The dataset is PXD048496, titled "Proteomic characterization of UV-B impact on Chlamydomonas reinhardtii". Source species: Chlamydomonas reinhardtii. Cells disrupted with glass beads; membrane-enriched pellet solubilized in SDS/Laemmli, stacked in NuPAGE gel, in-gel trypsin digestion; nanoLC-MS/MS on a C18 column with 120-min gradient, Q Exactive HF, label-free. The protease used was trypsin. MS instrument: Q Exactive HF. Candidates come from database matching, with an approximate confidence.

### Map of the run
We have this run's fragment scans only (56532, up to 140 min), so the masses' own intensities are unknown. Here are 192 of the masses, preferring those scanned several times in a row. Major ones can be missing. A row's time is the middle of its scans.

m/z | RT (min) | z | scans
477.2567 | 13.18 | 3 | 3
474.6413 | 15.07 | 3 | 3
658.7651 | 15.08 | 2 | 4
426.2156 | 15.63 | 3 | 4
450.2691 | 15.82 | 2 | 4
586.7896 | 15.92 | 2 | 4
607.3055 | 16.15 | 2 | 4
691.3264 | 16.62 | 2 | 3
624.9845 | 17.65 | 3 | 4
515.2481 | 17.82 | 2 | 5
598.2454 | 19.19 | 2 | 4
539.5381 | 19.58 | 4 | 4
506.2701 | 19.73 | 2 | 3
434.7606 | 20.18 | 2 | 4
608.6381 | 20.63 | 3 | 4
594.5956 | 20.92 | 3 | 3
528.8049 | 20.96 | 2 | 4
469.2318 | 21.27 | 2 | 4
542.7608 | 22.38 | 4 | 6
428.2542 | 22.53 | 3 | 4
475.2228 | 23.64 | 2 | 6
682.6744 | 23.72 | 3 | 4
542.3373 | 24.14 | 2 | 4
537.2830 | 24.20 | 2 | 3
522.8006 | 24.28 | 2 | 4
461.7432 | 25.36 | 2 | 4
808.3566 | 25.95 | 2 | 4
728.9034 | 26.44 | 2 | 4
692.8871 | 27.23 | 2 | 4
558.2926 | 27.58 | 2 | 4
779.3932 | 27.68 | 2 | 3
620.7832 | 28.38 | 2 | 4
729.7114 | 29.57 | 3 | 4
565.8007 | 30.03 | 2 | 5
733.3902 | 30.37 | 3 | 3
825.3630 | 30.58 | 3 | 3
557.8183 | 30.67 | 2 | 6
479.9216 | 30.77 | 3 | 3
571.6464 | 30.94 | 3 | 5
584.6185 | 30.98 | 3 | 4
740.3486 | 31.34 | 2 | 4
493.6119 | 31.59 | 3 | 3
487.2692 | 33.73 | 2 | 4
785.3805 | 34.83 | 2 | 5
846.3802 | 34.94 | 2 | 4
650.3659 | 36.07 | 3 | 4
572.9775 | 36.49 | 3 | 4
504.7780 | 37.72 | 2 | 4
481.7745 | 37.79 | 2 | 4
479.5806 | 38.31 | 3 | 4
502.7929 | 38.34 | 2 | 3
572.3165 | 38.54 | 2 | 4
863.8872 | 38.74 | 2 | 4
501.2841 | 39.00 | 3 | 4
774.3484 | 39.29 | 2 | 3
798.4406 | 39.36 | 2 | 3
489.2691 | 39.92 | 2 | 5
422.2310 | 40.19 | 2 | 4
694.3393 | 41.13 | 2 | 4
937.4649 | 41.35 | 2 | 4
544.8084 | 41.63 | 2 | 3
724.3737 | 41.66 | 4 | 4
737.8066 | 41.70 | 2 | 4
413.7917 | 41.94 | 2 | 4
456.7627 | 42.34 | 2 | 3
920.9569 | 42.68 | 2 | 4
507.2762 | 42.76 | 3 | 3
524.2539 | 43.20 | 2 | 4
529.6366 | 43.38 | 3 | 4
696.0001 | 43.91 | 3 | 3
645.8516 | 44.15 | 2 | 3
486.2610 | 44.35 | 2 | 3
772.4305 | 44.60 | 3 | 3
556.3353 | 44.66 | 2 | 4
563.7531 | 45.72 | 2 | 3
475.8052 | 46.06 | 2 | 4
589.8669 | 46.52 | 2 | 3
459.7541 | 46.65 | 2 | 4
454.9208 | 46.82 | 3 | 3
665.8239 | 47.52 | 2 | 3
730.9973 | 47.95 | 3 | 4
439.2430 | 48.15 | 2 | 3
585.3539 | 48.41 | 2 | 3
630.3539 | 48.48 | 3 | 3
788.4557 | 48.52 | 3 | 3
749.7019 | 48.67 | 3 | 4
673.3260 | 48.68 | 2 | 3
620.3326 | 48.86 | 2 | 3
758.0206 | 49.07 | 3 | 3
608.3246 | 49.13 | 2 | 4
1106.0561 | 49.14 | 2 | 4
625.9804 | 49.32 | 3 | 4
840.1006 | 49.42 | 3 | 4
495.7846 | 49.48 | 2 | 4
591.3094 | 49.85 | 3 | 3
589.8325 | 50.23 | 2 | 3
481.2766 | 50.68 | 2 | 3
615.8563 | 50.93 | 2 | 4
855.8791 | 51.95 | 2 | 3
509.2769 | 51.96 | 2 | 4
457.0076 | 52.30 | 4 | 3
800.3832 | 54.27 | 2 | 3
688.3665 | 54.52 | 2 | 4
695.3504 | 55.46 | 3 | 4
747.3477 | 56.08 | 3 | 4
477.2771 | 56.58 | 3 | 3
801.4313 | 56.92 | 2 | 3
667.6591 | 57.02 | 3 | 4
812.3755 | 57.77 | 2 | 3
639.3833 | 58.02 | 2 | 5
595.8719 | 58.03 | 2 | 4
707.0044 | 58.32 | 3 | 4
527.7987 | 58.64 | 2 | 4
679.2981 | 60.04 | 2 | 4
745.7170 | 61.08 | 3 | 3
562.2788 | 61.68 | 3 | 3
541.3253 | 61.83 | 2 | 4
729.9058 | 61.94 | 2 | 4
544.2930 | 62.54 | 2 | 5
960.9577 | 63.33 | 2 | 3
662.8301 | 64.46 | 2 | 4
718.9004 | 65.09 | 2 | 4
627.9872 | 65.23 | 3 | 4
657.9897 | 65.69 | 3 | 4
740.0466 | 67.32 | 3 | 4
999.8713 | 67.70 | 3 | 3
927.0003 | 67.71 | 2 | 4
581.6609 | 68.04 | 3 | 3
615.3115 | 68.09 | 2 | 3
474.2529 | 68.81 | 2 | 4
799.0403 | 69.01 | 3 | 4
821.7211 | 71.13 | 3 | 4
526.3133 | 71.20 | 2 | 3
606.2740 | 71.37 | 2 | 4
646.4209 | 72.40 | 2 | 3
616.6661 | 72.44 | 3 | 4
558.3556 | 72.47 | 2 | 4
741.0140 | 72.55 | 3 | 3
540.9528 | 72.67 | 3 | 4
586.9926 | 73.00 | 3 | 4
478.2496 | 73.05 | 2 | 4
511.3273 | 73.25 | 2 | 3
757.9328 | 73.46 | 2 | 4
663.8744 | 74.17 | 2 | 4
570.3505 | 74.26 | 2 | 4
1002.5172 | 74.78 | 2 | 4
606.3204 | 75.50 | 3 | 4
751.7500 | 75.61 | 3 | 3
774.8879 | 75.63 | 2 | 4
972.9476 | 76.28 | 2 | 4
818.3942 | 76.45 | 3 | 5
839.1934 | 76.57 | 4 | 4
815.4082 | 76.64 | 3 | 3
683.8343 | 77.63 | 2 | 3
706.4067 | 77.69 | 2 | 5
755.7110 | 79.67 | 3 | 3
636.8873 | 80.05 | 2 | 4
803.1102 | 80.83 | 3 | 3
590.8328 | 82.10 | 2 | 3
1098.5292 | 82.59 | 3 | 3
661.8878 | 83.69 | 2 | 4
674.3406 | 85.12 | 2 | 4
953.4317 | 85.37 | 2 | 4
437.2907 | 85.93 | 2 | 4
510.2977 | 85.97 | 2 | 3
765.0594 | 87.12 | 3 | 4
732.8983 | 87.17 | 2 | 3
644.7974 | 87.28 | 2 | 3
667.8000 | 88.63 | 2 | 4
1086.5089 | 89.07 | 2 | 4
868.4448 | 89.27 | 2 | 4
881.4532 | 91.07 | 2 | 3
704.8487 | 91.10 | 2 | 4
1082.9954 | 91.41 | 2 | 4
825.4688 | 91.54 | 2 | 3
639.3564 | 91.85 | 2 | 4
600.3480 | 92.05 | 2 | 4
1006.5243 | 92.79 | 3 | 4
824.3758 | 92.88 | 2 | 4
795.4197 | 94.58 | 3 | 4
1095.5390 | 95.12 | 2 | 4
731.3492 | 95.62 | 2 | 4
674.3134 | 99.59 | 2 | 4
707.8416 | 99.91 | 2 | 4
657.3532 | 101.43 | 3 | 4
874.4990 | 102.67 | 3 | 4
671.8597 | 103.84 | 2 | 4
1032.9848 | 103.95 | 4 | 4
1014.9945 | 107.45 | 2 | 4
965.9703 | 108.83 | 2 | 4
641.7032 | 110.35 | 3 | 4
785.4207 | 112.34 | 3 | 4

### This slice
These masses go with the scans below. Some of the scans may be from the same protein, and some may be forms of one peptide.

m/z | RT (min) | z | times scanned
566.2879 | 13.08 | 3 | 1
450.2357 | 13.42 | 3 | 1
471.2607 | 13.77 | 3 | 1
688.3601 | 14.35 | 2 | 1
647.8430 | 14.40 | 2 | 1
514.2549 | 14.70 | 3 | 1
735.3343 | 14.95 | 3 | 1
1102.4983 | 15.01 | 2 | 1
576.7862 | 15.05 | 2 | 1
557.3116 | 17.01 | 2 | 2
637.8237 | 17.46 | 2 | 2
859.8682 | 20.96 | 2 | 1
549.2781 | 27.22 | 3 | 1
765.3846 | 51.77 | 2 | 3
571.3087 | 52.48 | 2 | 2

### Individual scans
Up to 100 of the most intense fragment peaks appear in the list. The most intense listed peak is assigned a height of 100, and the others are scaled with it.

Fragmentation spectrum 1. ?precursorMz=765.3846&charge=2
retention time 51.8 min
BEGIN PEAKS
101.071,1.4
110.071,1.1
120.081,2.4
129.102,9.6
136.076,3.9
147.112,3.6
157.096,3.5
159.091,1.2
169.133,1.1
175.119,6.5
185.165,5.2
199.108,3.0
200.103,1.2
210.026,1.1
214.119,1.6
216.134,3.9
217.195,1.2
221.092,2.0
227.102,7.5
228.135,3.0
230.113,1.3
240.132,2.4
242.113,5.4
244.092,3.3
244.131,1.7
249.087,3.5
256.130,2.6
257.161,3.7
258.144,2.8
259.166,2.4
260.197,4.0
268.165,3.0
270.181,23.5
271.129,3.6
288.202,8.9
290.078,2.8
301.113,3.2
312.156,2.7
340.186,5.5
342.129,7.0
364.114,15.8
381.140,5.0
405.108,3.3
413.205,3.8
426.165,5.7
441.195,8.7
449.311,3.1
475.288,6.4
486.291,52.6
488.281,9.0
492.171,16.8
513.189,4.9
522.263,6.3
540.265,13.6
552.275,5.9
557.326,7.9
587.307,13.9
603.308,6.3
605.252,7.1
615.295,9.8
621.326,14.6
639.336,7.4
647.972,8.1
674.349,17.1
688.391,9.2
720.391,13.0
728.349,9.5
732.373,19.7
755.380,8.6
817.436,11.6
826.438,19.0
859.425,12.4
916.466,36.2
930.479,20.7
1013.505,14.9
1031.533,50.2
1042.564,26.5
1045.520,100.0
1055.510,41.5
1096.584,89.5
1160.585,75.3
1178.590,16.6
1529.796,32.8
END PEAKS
Identified fragments: 147.112 is y1; 475.288 is y4; 826.438 is y7; 249.087 is b2; 364.114 is b3; 492.171 is b4; 605.252 is b5; 129.102 is y1-H2O; 257.161 is y2-H2O; 258.144 is y2-NH3; 557.326 is y5-NH3; 221.092 is a2; 101.071 is imm. Q; 110.071 is imm. H; 136.076 is imm. Y
Candidate peptides:
1) [Formyl]-GYDQIVHDVSLQK (prob. 0.40)
2) none of these (prob. 0.60)
From: 1-deoxy-D-xylulose-5-phosphate synthase (dxs, O81954), if the peptide is right

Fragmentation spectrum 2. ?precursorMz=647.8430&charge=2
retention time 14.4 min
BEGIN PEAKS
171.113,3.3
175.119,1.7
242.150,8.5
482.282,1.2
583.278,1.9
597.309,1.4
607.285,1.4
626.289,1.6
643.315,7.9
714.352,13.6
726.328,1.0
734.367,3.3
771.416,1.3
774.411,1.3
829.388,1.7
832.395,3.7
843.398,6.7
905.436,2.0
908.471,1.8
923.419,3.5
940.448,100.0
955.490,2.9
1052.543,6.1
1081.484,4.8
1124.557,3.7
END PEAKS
Identified fragments: 175.119 is y1; 643.315 is y5; 714.352 is y6; 843.398 is y7; 940.448 is y8; 171.113 is b2; 242.150 is b3; 626.289 is y5-NH3; 923.419 is y8-NH3
Candidate peptides:
1) VAAIPEAPQQDR (prob. 0.99)
From: Uncharacterized protein (CHLRE_01g038600v5, A8HMC4)

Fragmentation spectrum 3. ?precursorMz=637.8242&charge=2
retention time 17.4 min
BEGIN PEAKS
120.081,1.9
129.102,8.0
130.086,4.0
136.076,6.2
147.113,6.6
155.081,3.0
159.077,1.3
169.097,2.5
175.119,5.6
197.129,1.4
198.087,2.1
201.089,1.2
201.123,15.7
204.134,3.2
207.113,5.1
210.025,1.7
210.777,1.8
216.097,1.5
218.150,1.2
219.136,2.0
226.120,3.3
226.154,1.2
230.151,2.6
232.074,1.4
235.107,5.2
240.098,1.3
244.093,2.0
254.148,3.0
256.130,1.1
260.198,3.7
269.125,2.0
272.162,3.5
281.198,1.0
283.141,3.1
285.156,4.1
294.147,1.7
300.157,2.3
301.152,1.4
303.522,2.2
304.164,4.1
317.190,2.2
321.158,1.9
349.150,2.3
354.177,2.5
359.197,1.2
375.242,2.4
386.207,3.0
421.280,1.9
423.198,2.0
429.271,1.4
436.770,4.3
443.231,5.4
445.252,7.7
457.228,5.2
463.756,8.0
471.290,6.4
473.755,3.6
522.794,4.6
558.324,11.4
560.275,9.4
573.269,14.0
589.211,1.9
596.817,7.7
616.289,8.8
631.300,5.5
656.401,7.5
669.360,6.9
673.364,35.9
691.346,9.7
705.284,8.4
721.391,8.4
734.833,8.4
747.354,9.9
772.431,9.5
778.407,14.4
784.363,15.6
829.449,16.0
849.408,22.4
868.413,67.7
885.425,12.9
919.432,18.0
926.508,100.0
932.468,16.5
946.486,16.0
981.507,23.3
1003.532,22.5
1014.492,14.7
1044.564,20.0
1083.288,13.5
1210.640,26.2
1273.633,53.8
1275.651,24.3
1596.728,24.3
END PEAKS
Identified fragments: 175.119 is y1; 317.190 is y3; 445.252 is y4; 560.275 is y5; 673.364 is y6; 772.431 is y7; 829.449 is y8; 926.508 is y9; 463.756 is y9^2; 235.107 is b2; 349.150 is b3; 207.113 is a2; 321.158 is a3; 254.148 is int(PGV); 269.125 is int(NPG); 283.141 is int(ANP); 136.076 is imm. Y
Candidate peptides:
1) YANPGVLDQAAR (prob. 0.90)
From: Uncharacterized protein (CHLRE_12g528050v5, A0A2K3D4L2)

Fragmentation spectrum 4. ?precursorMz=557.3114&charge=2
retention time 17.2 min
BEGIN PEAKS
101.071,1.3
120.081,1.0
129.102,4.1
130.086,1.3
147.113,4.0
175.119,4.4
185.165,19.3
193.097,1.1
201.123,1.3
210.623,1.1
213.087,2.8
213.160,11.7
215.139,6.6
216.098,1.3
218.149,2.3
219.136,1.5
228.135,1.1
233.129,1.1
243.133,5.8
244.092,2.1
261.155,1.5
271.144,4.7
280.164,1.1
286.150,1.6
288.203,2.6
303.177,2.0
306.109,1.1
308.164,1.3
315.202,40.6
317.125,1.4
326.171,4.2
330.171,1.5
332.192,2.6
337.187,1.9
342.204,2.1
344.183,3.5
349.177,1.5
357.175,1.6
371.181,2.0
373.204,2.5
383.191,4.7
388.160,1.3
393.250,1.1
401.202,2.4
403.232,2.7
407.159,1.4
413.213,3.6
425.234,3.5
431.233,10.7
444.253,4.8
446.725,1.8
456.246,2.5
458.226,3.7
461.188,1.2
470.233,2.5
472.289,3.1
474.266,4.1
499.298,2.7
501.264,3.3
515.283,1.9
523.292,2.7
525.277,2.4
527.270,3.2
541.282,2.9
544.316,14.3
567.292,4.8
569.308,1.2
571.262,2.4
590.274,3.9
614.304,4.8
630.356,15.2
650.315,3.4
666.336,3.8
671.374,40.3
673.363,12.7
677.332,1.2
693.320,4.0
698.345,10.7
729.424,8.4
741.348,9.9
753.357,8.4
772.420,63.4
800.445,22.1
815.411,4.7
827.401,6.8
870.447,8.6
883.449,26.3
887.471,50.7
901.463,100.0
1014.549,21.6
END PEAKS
Identified fragments: 147.113 is y1; 218.149 is y2; 315.202 is y3; 501.264 is y5; 671.374 is y7; 772.420 is y8; 901.463 is y9; 1014.549 is y10; 213.160 is b2; 342.204 is b3; 129.102 is y1-H2O; 130.086 is y1-NH3; 201.123 is y2-NH3; 883.449 is y9-H2O; 425.234 is b4-H2O; 185.165 is a2; 213.087 is int(DP); 215.139 is int(TL); 243.133 is int(LE); 244.092 is int(GAD); 326.171 is int(LET-H2O); 344.183 is int(LET); 357.175 is int(LGAD); 401.202 is int(ETLG)
Candidate peptides:
1) VLETLGADPAK (prob. 0.99)
From: Clp R domain-containing protein (CHLRE_43g760497v5, A0A2K3CMT5)

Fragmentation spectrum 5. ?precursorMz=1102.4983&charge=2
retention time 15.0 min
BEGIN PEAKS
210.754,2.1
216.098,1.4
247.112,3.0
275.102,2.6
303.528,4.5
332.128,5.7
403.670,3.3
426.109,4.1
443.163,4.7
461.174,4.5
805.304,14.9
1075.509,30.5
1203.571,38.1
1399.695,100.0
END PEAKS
Identified fragments: 1075.509 is y12; 1203.571 is y14; 1399.695 is y16; 332.128 is b3; 461.174 is b4; 805.304 is b7; 443.163 is b4-H2O; 247.112 is a2; 216.098 is int(SQ)
Candidate peptides:
1) [Formyl]-M[Oxidation]VGESQEPVGAGVGGSQQGGSNK (prob. 0.35)
2) none of these (prob. 0.65)
From: Clp R domain-containing protein (CHLRE_43g760497v5, A0A2K3CMT5), if the peptide is right

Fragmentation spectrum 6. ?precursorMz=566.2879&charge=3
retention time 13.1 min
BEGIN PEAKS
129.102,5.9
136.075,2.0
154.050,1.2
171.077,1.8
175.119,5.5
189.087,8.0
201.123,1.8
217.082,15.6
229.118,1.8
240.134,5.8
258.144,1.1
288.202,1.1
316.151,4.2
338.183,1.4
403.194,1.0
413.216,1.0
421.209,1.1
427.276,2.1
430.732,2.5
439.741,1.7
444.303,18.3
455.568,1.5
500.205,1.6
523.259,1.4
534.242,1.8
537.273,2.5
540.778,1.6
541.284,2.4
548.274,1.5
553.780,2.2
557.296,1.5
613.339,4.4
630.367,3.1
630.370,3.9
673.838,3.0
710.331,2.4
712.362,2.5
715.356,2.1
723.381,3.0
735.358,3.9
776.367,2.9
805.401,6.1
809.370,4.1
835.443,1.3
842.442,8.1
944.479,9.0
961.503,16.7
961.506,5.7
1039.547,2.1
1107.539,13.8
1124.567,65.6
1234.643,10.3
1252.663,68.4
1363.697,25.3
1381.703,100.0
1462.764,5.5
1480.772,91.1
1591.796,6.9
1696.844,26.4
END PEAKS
Identified fragments: 175.119 is y1; 444.303 is y3; 630.367 is y5; 430.732 is y7^2; 961.506 is y8; 1124.567 is y9; 1252.663 is y10; 1381.703 is y11; 1480.772 is y12; 537.273 is y13^3; 217.082 is b2; 316.151 is b3; 534.242 is b9^2; 427.276 is y3-NH3; 613.339 is y5-NH3; 842.442 is y7-H2O; 944.479 is y8-NH3; 1107.539 is y9-NH3; 553.780 is y9-H2O^2; 1234.643 is y10-H2O; 1363.697 is y11-H2O; 1462.764 is y12-H2O; 1591.796 is y13-H2O; 189.087 is a2; 1696.844 is parent; 201.123 is int(EV-CO); 229.118 is int(EV); 240.134 is int(EK-H2O); 258.144 is int(EK); 403.194 is int(EKY-H2O); 421.209 is int(EKY); 136.075 is imm. Y
Candidate peptides:
1) SEVEKYTTEADLRR (prob. 0.99)
From: Uncharacterized protein (CHLRE_12g493950v5, A8JDP6)

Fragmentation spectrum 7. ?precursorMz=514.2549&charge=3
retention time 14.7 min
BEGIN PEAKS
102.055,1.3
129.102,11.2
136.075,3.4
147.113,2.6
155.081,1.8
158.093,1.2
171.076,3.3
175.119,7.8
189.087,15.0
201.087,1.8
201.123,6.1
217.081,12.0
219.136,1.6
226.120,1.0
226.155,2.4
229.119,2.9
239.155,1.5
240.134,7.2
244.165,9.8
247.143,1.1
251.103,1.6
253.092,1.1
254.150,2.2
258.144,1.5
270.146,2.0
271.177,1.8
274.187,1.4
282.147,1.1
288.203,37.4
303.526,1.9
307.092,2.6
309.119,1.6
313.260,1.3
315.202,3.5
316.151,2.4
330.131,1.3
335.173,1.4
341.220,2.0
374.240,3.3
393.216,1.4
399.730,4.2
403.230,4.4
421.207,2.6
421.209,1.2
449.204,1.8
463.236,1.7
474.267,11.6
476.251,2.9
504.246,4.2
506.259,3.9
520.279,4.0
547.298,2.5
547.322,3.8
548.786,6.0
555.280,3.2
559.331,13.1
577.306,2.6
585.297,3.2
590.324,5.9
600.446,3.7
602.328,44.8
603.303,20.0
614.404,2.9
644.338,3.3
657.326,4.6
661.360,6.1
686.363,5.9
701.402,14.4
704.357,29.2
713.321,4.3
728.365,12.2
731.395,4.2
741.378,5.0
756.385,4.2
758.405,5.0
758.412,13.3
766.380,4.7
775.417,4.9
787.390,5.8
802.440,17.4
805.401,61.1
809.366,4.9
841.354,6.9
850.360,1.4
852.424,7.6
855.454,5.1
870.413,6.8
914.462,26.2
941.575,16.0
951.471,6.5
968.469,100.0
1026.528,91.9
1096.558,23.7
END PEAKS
Compared with scan 6, this peptide measures about 156.10 Da lighter. The peaks in common include scan 6's b2, b3 and y1. Shifted by that mass: that scan's y3 to 288.203 (y2 here), y5 to 474.267 (y4 here), y8 to 805.401 (y7 here), y9 to 968.469 (y8 here), y10 to 1096.558 (y9 here).
Identified fragments: 175.119 is y1; 288.203 is y2; 403.230 is y3; 474.267 is y4; 603.303 is y5; 704.357 is y6; 805.401 is y7; 968.469 is y8; 1096.558 is y9; 548.786 is y9^2; 217.081 is b2; 316.151 is b3; 158.093 is y1-NH3; 271.177 is y2-NH3; 585.297 is y5-H2O; 787.390 is y7-H2O; 555.280 is b5-H2O; 189.087 is a2; 201.087 is int(EA); 201.123 is int(EV-CO); 229.119 is int(EV); 240.134 is int(EK-H2O); 258.144 is int(EK); 393.216 is int(KYT); 421.209 is int(EKY); 520.279 is int(VEKY); 102.055 is imm. E; 136.075 is imm. Y
Candidate peptides:
1) SEVEKYTTEADLR (prob. 0.99)
From: Uncharacterized protein (CHLRE_12g493950v5, A8JDP6)

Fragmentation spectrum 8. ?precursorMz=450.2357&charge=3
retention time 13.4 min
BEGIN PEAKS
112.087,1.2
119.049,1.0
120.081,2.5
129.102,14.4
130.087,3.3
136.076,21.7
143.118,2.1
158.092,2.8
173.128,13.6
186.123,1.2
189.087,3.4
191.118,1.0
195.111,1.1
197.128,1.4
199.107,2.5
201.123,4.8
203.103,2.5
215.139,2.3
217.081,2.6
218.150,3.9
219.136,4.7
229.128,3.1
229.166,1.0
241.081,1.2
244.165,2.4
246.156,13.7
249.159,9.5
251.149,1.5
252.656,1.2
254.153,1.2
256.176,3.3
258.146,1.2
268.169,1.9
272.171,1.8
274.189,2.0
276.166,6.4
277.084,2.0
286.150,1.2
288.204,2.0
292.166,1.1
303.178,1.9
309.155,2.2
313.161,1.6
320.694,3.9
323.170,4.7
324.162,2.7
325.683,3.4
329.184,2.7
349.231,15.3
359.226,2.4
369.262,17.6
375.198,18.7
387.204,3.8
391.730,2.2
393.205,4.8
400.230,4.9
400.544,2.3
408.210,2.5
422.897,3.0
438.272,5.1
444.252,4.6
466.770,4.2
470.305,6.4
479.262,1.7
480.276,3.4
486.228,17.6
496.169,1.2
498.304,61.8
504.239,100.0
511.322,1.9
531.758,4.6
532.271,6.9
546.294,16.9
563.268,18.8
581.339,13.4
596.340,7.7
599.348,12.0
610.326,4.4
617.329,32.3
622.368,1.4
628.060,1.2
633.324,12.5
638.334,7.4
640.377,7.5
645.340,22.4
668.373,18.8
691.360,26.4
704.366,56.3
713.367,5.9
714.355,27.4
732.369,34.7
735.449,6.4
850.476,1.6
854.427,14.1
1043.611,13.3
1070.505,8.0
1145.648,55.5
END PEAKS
Identified fragments: 246.156 is y2; 375.198 is y3; 504.239 is y4; 617.329 is y5; 704.366 is y6; 256.176 is b2; 369.262 is b3; 498.304 is b4; 645.340 is b5; 323.170 is b5^2; 732.369 is b6; 158.092 is y1-NH3; 229.128 is y2-NH3; 486.228 is y4-H2O; 120.081 is b2-NH3^2; 581.339 is b5-CH4SO; 668.373 is b6-CH4SO; 714.355 is b6-H2O; 470.305 is a4; 173.128 is int(SL-CO); 201.123 is int(SL); 277.084 is int(EM[Oxidation]); 112.087 is imm. R-NH3
Candidate peptides:
1) RVLEM[Oxidation]SLEEAR (prob. 0.99)
From: Clp R domain-containing protein (CHLRE_43g760497v5, A0A2K3CMT5)

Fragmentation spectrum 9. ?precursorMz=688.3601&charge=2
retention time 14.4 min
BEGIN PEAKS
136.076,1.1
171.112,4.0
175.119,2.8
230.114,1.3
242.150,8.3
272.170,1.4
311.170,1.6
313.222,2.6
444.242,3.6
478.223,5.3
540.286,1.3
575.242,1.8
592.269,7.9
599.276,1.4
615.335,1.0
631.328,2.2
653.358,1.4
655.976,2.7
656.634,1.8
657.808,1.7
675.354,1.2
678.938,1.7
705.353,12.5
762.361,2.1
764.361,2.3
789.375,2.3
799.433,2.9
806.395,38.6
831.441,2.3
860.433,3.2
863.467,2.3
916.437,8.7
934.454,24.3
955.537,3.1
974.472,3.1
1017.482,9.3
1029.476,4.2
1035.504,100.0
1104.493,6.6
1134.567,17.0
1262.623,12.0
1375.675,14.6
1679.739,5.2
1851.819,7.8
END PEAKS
Identified fragments: 175.119 is y1; 478.223 is y4; 592.269 is y5; 705.353 is y6; 806.395 is y7; 934.454 is y8; 1035.504 is y9; 1134.567 is y10; 1262.623 is y12; 171.112 is b2; 242.150 is b3; 575.242 is y5-NH3; 789.375 is y7-NH3; 916.437 is y8-H2O; 1017.482 is y9-H2O; 653.358 is b7-H2O; 230.114 is int(TQ); 444.242 is int(TQTI)
Candidate peptides:
1) IGAVTQTINSTDR (prob. 0.99)
From: Plastid lipid-associated protein/fibrillin conserved domain-containing protein (CHLRE_03g189300v5, A8IRT4)

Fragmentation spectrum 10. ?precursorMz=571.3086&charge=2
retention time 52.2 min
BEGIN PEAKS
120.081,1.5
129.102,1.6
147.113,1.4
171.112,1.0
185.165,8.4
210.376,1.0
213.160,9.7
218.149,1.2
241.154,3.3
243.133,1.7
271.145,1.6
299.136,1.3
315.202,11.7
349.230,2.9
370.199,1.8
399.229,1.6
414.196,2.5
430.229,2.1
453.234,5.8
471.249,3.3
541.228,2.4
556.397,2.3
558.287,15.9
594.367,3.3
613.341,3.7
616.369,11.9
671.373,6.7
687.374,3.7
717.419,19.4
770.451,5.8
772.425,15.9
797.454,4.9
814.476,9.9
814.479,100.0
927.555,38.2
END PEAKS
Against scan 4, the neutral mass is about 27.99 Da heavier. Shared peaks include scan 4's y1, y2, y3, y7 and y8. Shifted by that mass: scan 4's b2 to 241.154, b3 to 370.199.
Identified fragments: 147.113 is y1; 218.149 is y2; 315.202 is y3; 430.229 is y4; 558.287 is y6; 671.373 is y7; 772.425 is y8; 241.154 is b2; 370.199 is b3; 471.249 is b4; 129.102 is y1-H2O; 453.234 is b4-H2O; 213.160 is a2
Candidate peptides:
1) [Formyl]-VLETLGADPAK (prob. 0.90)
From: Clp R domain-containing protein (CHLRE_43g760497v5, A0A2K3CMT5)

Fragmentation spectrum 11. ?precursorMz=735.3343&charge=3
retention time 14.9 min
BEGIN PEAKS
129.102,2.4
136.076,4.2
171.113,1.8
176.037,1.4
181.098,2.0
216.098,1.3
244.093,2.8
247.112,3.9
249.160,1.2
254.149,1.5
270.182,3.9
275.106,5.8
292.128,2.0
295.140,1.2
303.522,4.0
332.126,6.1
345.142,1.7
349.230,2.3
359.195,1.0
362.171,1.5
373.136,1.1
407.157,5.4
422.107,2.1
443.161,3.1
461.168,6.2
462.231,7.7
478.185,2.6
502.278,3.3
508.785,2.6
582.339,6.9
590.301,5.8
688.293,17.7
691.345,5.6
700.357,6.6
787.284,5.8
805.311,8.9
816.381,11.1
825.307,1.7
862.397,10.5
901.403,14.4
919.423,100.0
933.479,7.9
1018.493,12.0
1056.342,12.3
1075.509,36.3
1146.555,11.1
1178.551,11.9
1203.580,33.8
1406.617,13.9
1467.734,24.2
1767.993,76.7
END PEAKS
Identified fragments: 462.231 is y5; 590.301 is y6; 862.397 is y9; 919.423 is y10; 1018.493 is y11; 1075.509 is y12; 1146.555 is y13; 1203.580 is y14; 700.357 is y16^2; 176.037 is b1; 275.106 is b2; 332.126 is b3; 461.168 is b4; 805.311 is b7; 129.102 is y1-H2O; 901.403 is y10-H2O; 691.345 is y16-H2O^2; 443.161 is b4-H2O; 787.284 is b7-H2O; 247.112 is a2; 216.098 is int(SQ); 254.149 is int(PVG); 345.142 is int(ESQ)
Candidate peptides:
1) [Formyl]-M[Oxidation]VGESQEPVGAGVGGSQQGGSNK (prob. 0.90)
From: Clp R domain-containing protein (CHLRE_43g760497v5, A0A2K3CMT5)

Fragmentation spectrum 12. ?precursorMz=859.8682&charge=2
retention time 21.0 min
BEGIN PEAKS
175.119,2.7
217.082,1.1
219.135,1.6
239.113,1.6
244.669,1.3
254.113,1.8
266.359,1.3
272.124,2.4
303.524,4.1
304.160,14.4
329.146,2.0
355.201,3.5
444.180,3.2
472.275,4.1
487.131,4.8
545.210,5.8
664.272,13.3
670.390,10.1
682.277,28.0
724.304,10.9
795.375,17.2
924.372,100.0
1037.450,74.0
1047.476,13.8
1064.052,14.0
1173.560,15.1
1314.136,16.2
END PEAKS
Identified fragments: 175.119 is y1; 924.372 is y8; 1037.450 is y9; 682.277 is b6; 444.180 is b4-H2O
Candidate peptides:
1) C[Carbamidomethyl]MLGGYLMQGC[Carbamidomethyl]MAAR (prob. 0.60)
2) none of these (prob. 0.40)
From: Nucleotide-diphospho-sugar transferase domain-containing protein (CHLRE_09g416300v5, A0A2K3DG18), if the peptide is right

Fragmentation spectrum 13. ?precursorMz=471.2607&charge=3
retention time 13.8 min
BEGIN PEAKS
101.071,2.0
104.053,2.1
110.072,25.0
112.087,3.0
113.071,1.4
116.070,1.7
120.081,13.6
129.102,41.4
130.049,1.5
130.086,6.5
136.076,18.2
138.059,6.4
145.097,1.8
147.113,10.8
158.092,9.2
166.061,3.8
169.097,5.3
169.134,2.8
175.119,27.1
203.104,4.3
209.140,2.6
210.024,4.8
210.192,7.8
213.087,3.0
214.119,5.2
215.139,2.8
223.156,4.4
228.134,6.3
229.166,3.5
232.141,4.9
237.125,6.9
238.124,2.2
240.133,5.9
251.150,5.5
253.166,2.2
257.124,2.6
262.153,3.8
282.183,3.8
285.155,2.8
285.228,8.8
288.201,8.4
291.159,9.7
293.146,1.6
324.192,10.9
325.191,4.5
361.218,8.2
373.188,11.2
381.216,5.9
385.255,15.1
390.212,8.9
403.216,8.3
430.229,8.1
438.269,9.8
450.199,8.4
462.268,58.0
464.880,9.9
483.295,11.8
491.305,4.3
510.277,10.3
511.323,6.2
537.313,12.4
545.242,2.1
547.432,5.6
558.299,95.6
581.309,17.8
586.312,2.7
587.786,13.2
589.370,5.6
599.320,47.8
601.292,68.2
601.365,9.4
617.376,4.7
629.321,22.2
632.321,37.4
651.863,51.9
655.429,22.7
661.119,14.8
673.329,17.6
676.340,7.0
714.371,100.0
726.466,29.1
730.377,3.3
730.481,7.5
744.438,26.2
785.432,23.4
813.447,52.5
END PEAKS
Identified fragments: 175.119 is y1; 262.153 is y2; 361.218 is y3; 462.268 is y4; 599.320 is y5; 601.292 is b5; 714.371 is b6; 813.447 is b7; 158.092 is y1-NH3; 581.309 is y5-H2O; 291.159 is y5-H2O^2; 215.139 is a2; 110.072 is imm. H; 112.087 is imm. R-NH3
Candidate peptides:
1) ELRSDIVHTVSR (prob. 0.99)
From: 1-deoxy-D-xylulose-5-phosphate synthase (dxs, O81954)

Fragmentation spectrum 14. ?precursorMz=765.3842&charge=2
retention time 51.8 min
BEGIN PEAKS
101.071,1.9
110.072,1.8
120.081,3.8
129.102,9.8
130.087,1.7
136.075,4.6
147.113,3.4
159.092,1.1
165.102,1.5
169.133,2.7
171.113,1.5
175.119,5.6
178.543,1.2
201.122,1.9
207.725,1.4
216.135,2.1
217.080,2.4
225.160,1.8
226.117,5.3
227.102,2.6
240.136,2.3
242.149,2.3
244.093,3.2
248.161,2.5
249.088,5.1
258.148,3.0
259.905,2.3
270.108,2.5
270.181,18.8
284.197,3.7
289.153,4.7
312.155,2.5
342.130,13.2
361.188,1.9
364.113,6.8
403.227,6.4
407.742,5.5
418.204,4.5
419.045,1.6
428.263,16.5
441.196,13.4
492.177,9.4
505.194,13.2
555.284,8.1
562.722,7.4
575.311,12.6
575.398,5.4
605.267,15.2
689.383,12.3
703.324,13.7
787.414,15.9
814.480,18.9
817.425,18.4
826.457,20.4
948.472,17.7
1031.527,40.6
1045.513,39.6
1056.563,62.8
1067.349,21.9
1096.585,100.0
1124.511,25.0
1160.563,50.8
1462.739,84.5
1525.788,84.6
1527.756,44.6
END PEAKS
Identified fragments: 147.113 is y1; 689.383 is y6; 826.457 is y7; 249.088 is b2; 364.113 is b3; 492.177 is b4; 605.267 is b5; 129.102 is y1-H2O; 130.087 is y1-NH3; 258.148 is y2-NH3; 575.311 is y10-NH3^2; 1124.511 is b10-H2O; 101.071 is imm. Q; 110.072 is imm. H; 136.075 is imm. Y
Candidate peptides:
1) [Formyl]-GYDQIVHDVSLQK (prob. 0.35)
2) none of these (prob. 0.65)
From: 1-deoxy-D-xylulose-5-phosphate synthase (dxs, O81954), if the peptide is right

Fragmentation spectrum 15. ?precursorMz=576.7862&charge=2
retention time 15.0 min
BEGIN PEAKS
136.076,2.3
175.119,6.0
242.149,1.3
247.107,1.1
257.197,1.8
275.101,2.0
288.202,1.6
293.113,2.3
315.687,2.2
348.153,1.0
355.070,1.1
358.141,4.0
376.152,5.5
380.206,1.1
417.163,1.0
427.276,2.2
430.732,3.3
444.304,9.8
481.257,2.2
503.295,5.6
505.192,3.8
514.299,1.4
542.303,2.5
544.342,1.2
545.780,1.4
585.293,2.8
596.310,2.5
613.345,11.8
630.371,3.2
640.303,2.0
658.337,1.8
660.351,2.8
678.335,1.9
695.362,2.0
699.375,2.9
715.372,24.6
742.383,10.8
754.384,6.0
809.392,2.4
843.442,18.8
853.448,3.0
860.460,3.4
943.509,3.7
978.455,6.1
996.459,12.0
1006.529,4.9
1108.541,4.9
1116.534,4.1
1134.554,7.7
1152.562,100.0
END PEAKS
Compared with scan 6, the neutral mass is about 544.28 Da lighter. Shared peaks include scan 6's y1, y3, y5 and y7^2.
Identified fragments: 175.119 is y1; 444.304 is y3; 630.371 is y5; 315.687 is y5^2; 380.206 is y6^2; 860.460 is y7; 430.732 is y7^2; 481.257 is y8^2; 293.113 is b2; 978.455 is b8; 427.276 is y3-NH3; 542.303 is y4-NH3; 613.345 is y5-NH3; 742.383 is y6-NH3; 843.442 is y7-NH3; 275.101 is b2-H2O; 376.152 is b3-H2O; 505.192 is b4-H2O; 1152.562 is parent; 417.163 is int(TEAD); 136.076 is imm. Y
Candidate peptides:
1) [Formyl]-YTTEADLRR (prob. 0.90)
From: Uncharacterized protein (CHLRE_12g493950v5, A8JDP6)

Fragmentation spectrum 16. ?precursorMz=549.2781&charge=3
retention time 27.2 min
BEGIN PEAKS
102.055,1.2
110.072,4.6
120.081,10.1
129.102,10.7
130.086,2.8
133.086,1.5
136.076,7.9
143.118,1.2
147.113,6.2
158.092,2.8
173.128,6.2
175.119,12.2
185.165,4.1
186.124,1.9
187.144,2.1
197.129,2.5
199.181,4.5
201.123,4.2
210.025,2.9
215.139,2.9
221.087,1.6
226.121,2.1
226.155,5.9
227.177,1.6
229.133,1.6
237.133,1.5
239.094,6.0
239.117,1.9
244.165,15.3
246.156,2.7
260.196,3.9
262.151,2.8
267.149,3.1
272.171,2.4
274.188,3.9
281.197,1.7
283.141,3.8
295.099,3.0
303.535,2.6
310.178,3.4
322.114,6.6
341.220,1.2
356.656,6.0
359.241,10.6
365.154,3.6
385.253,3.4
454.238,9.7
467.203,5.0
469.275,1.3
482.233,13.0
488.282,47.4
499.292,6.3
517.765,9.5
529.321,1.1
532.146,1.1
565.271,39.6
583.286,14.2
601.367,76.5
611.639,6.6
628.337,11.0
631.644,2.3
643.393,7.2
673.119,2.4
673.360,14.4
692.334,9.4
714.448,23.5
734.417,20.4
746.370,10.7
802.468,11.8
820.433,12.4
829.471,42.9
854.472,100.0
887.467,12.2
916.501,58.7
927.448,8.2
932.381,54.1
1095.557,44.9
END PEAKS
Identified fragments: 175.119 is y1; 246.156 is y2; 359.241 is y3; 488.282 is y4; 601.367 is y5; 714.448 is y6; 829.471 is y7; 916.501 is y8; 239.117 is b2; 482.233 is b5; 583.286 is b6; 932.381 is b9; 158.092 is y1-NH3; 229.133 is y2-NH3; 746.370 is y14-NH3^2; 365.154 is b4-H2O; 565.271 is b6-H2O; 283.141 is b6-H2O^2; 356.656 is b7-H2O^2; 454.238 is a5; 173.128 is int(VT-CO); 199.181 is int(II-CO); 201.123 is int(VT); 227.177 is int(II); 102.055 is imm. E; 110.072 is imm. H
Candidate peptides:
1) HTGSVTM[Oxidation]SDIIEIAR (prob. 0.99)
From: Large ribosomal subunit protein uL11 (RPL12, P50884)

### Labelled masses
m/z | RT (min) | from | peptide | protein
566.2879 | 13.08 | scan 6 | SEVEKYTTEADLRR | Uncharacterized protein (A8JDP6)
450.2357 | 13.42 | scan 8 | RVLEM[Oxidation]SLEEAR | Clp R domain-containing protein (A0A2K3CMT5)
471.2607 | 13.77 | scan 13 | ELRSDIVHTVSR | dxs
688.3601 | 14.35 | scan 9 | IGAVTQTINSTDR | Plastid lipid-associated protein/fibrillin conserved domain-containing protein (A8IRT4)
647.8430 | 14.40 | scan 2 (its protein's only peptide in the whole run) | VAAIPEAPQQDR | Uncharacterized protein (A8HMC4) (rests on one peptide)
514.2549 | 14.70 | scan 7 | SEVEKYTTEADLR | Uncharacterized protein (A8JDP6)
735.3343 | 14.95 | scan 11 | [Formyl]-M[Oxidation]VGESQEPVGAGVGGSQQGGSNK | Clp R domain-containing protein (A0A2K3CMT5)
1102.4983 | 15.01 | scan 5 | [Formyl]-M[Oxidation]VGESQEPVGAGVGGSQQGGSNK (only a guess) | Clp R domain-containing protein (A0A2K3CMT5), if the peptide is right
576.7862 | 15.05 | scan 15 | [Formyl]-YTTEADLRR | Uncharacterized protein (A8JDP6)
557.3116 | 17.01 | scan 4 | VLETLGADPAK | Clp R domain-containing protein (A0A2K3CMT5)
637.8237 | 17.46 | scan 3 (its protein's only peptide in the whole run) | YANPGVLDQAAR | Uncharacterized protein (A0A2K3D4L2) (rests on one peptide)
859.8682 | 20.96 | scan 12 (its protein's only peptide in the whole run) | C[Carbamidomethyl]MLGGYLMQGC[Carbamidomethyl]MAAR (uncertain) | Nucleotide-diphospho-sugar transferase domain-containing protein (A0A2K3DG18), if the peptide is right (rests on one peptide)
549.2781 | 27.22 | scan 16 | HTGSVTM[Oxidation]SDIIEIAR | RPL12
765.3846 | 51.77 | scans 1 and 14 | [Formyl]-GYDQIVHDVSLQK (only a guess) | dxs, if the peptide is right
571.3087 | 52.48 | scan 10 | [Formyl]-VLETLGADPAK | Clp R domain-containing protein (A0A2K3CMT5)

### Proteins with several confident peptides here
- Scans 4, 8, 10 and 11: 3 peptides of Clp R domain-containing protein (CHLRE_43g760497v5, A0A2K3CMT5). These scans cover residues 159-169, 196-206 and 214-236 of its 271 residues. Scan 5 may belong here too.
- Scans 6, 7 and 15: 3 peptides of Uncharacterized protein (CHLRE_12g493950v5, A8JDP6). These scans cover residues 98-111 of its 164 residues.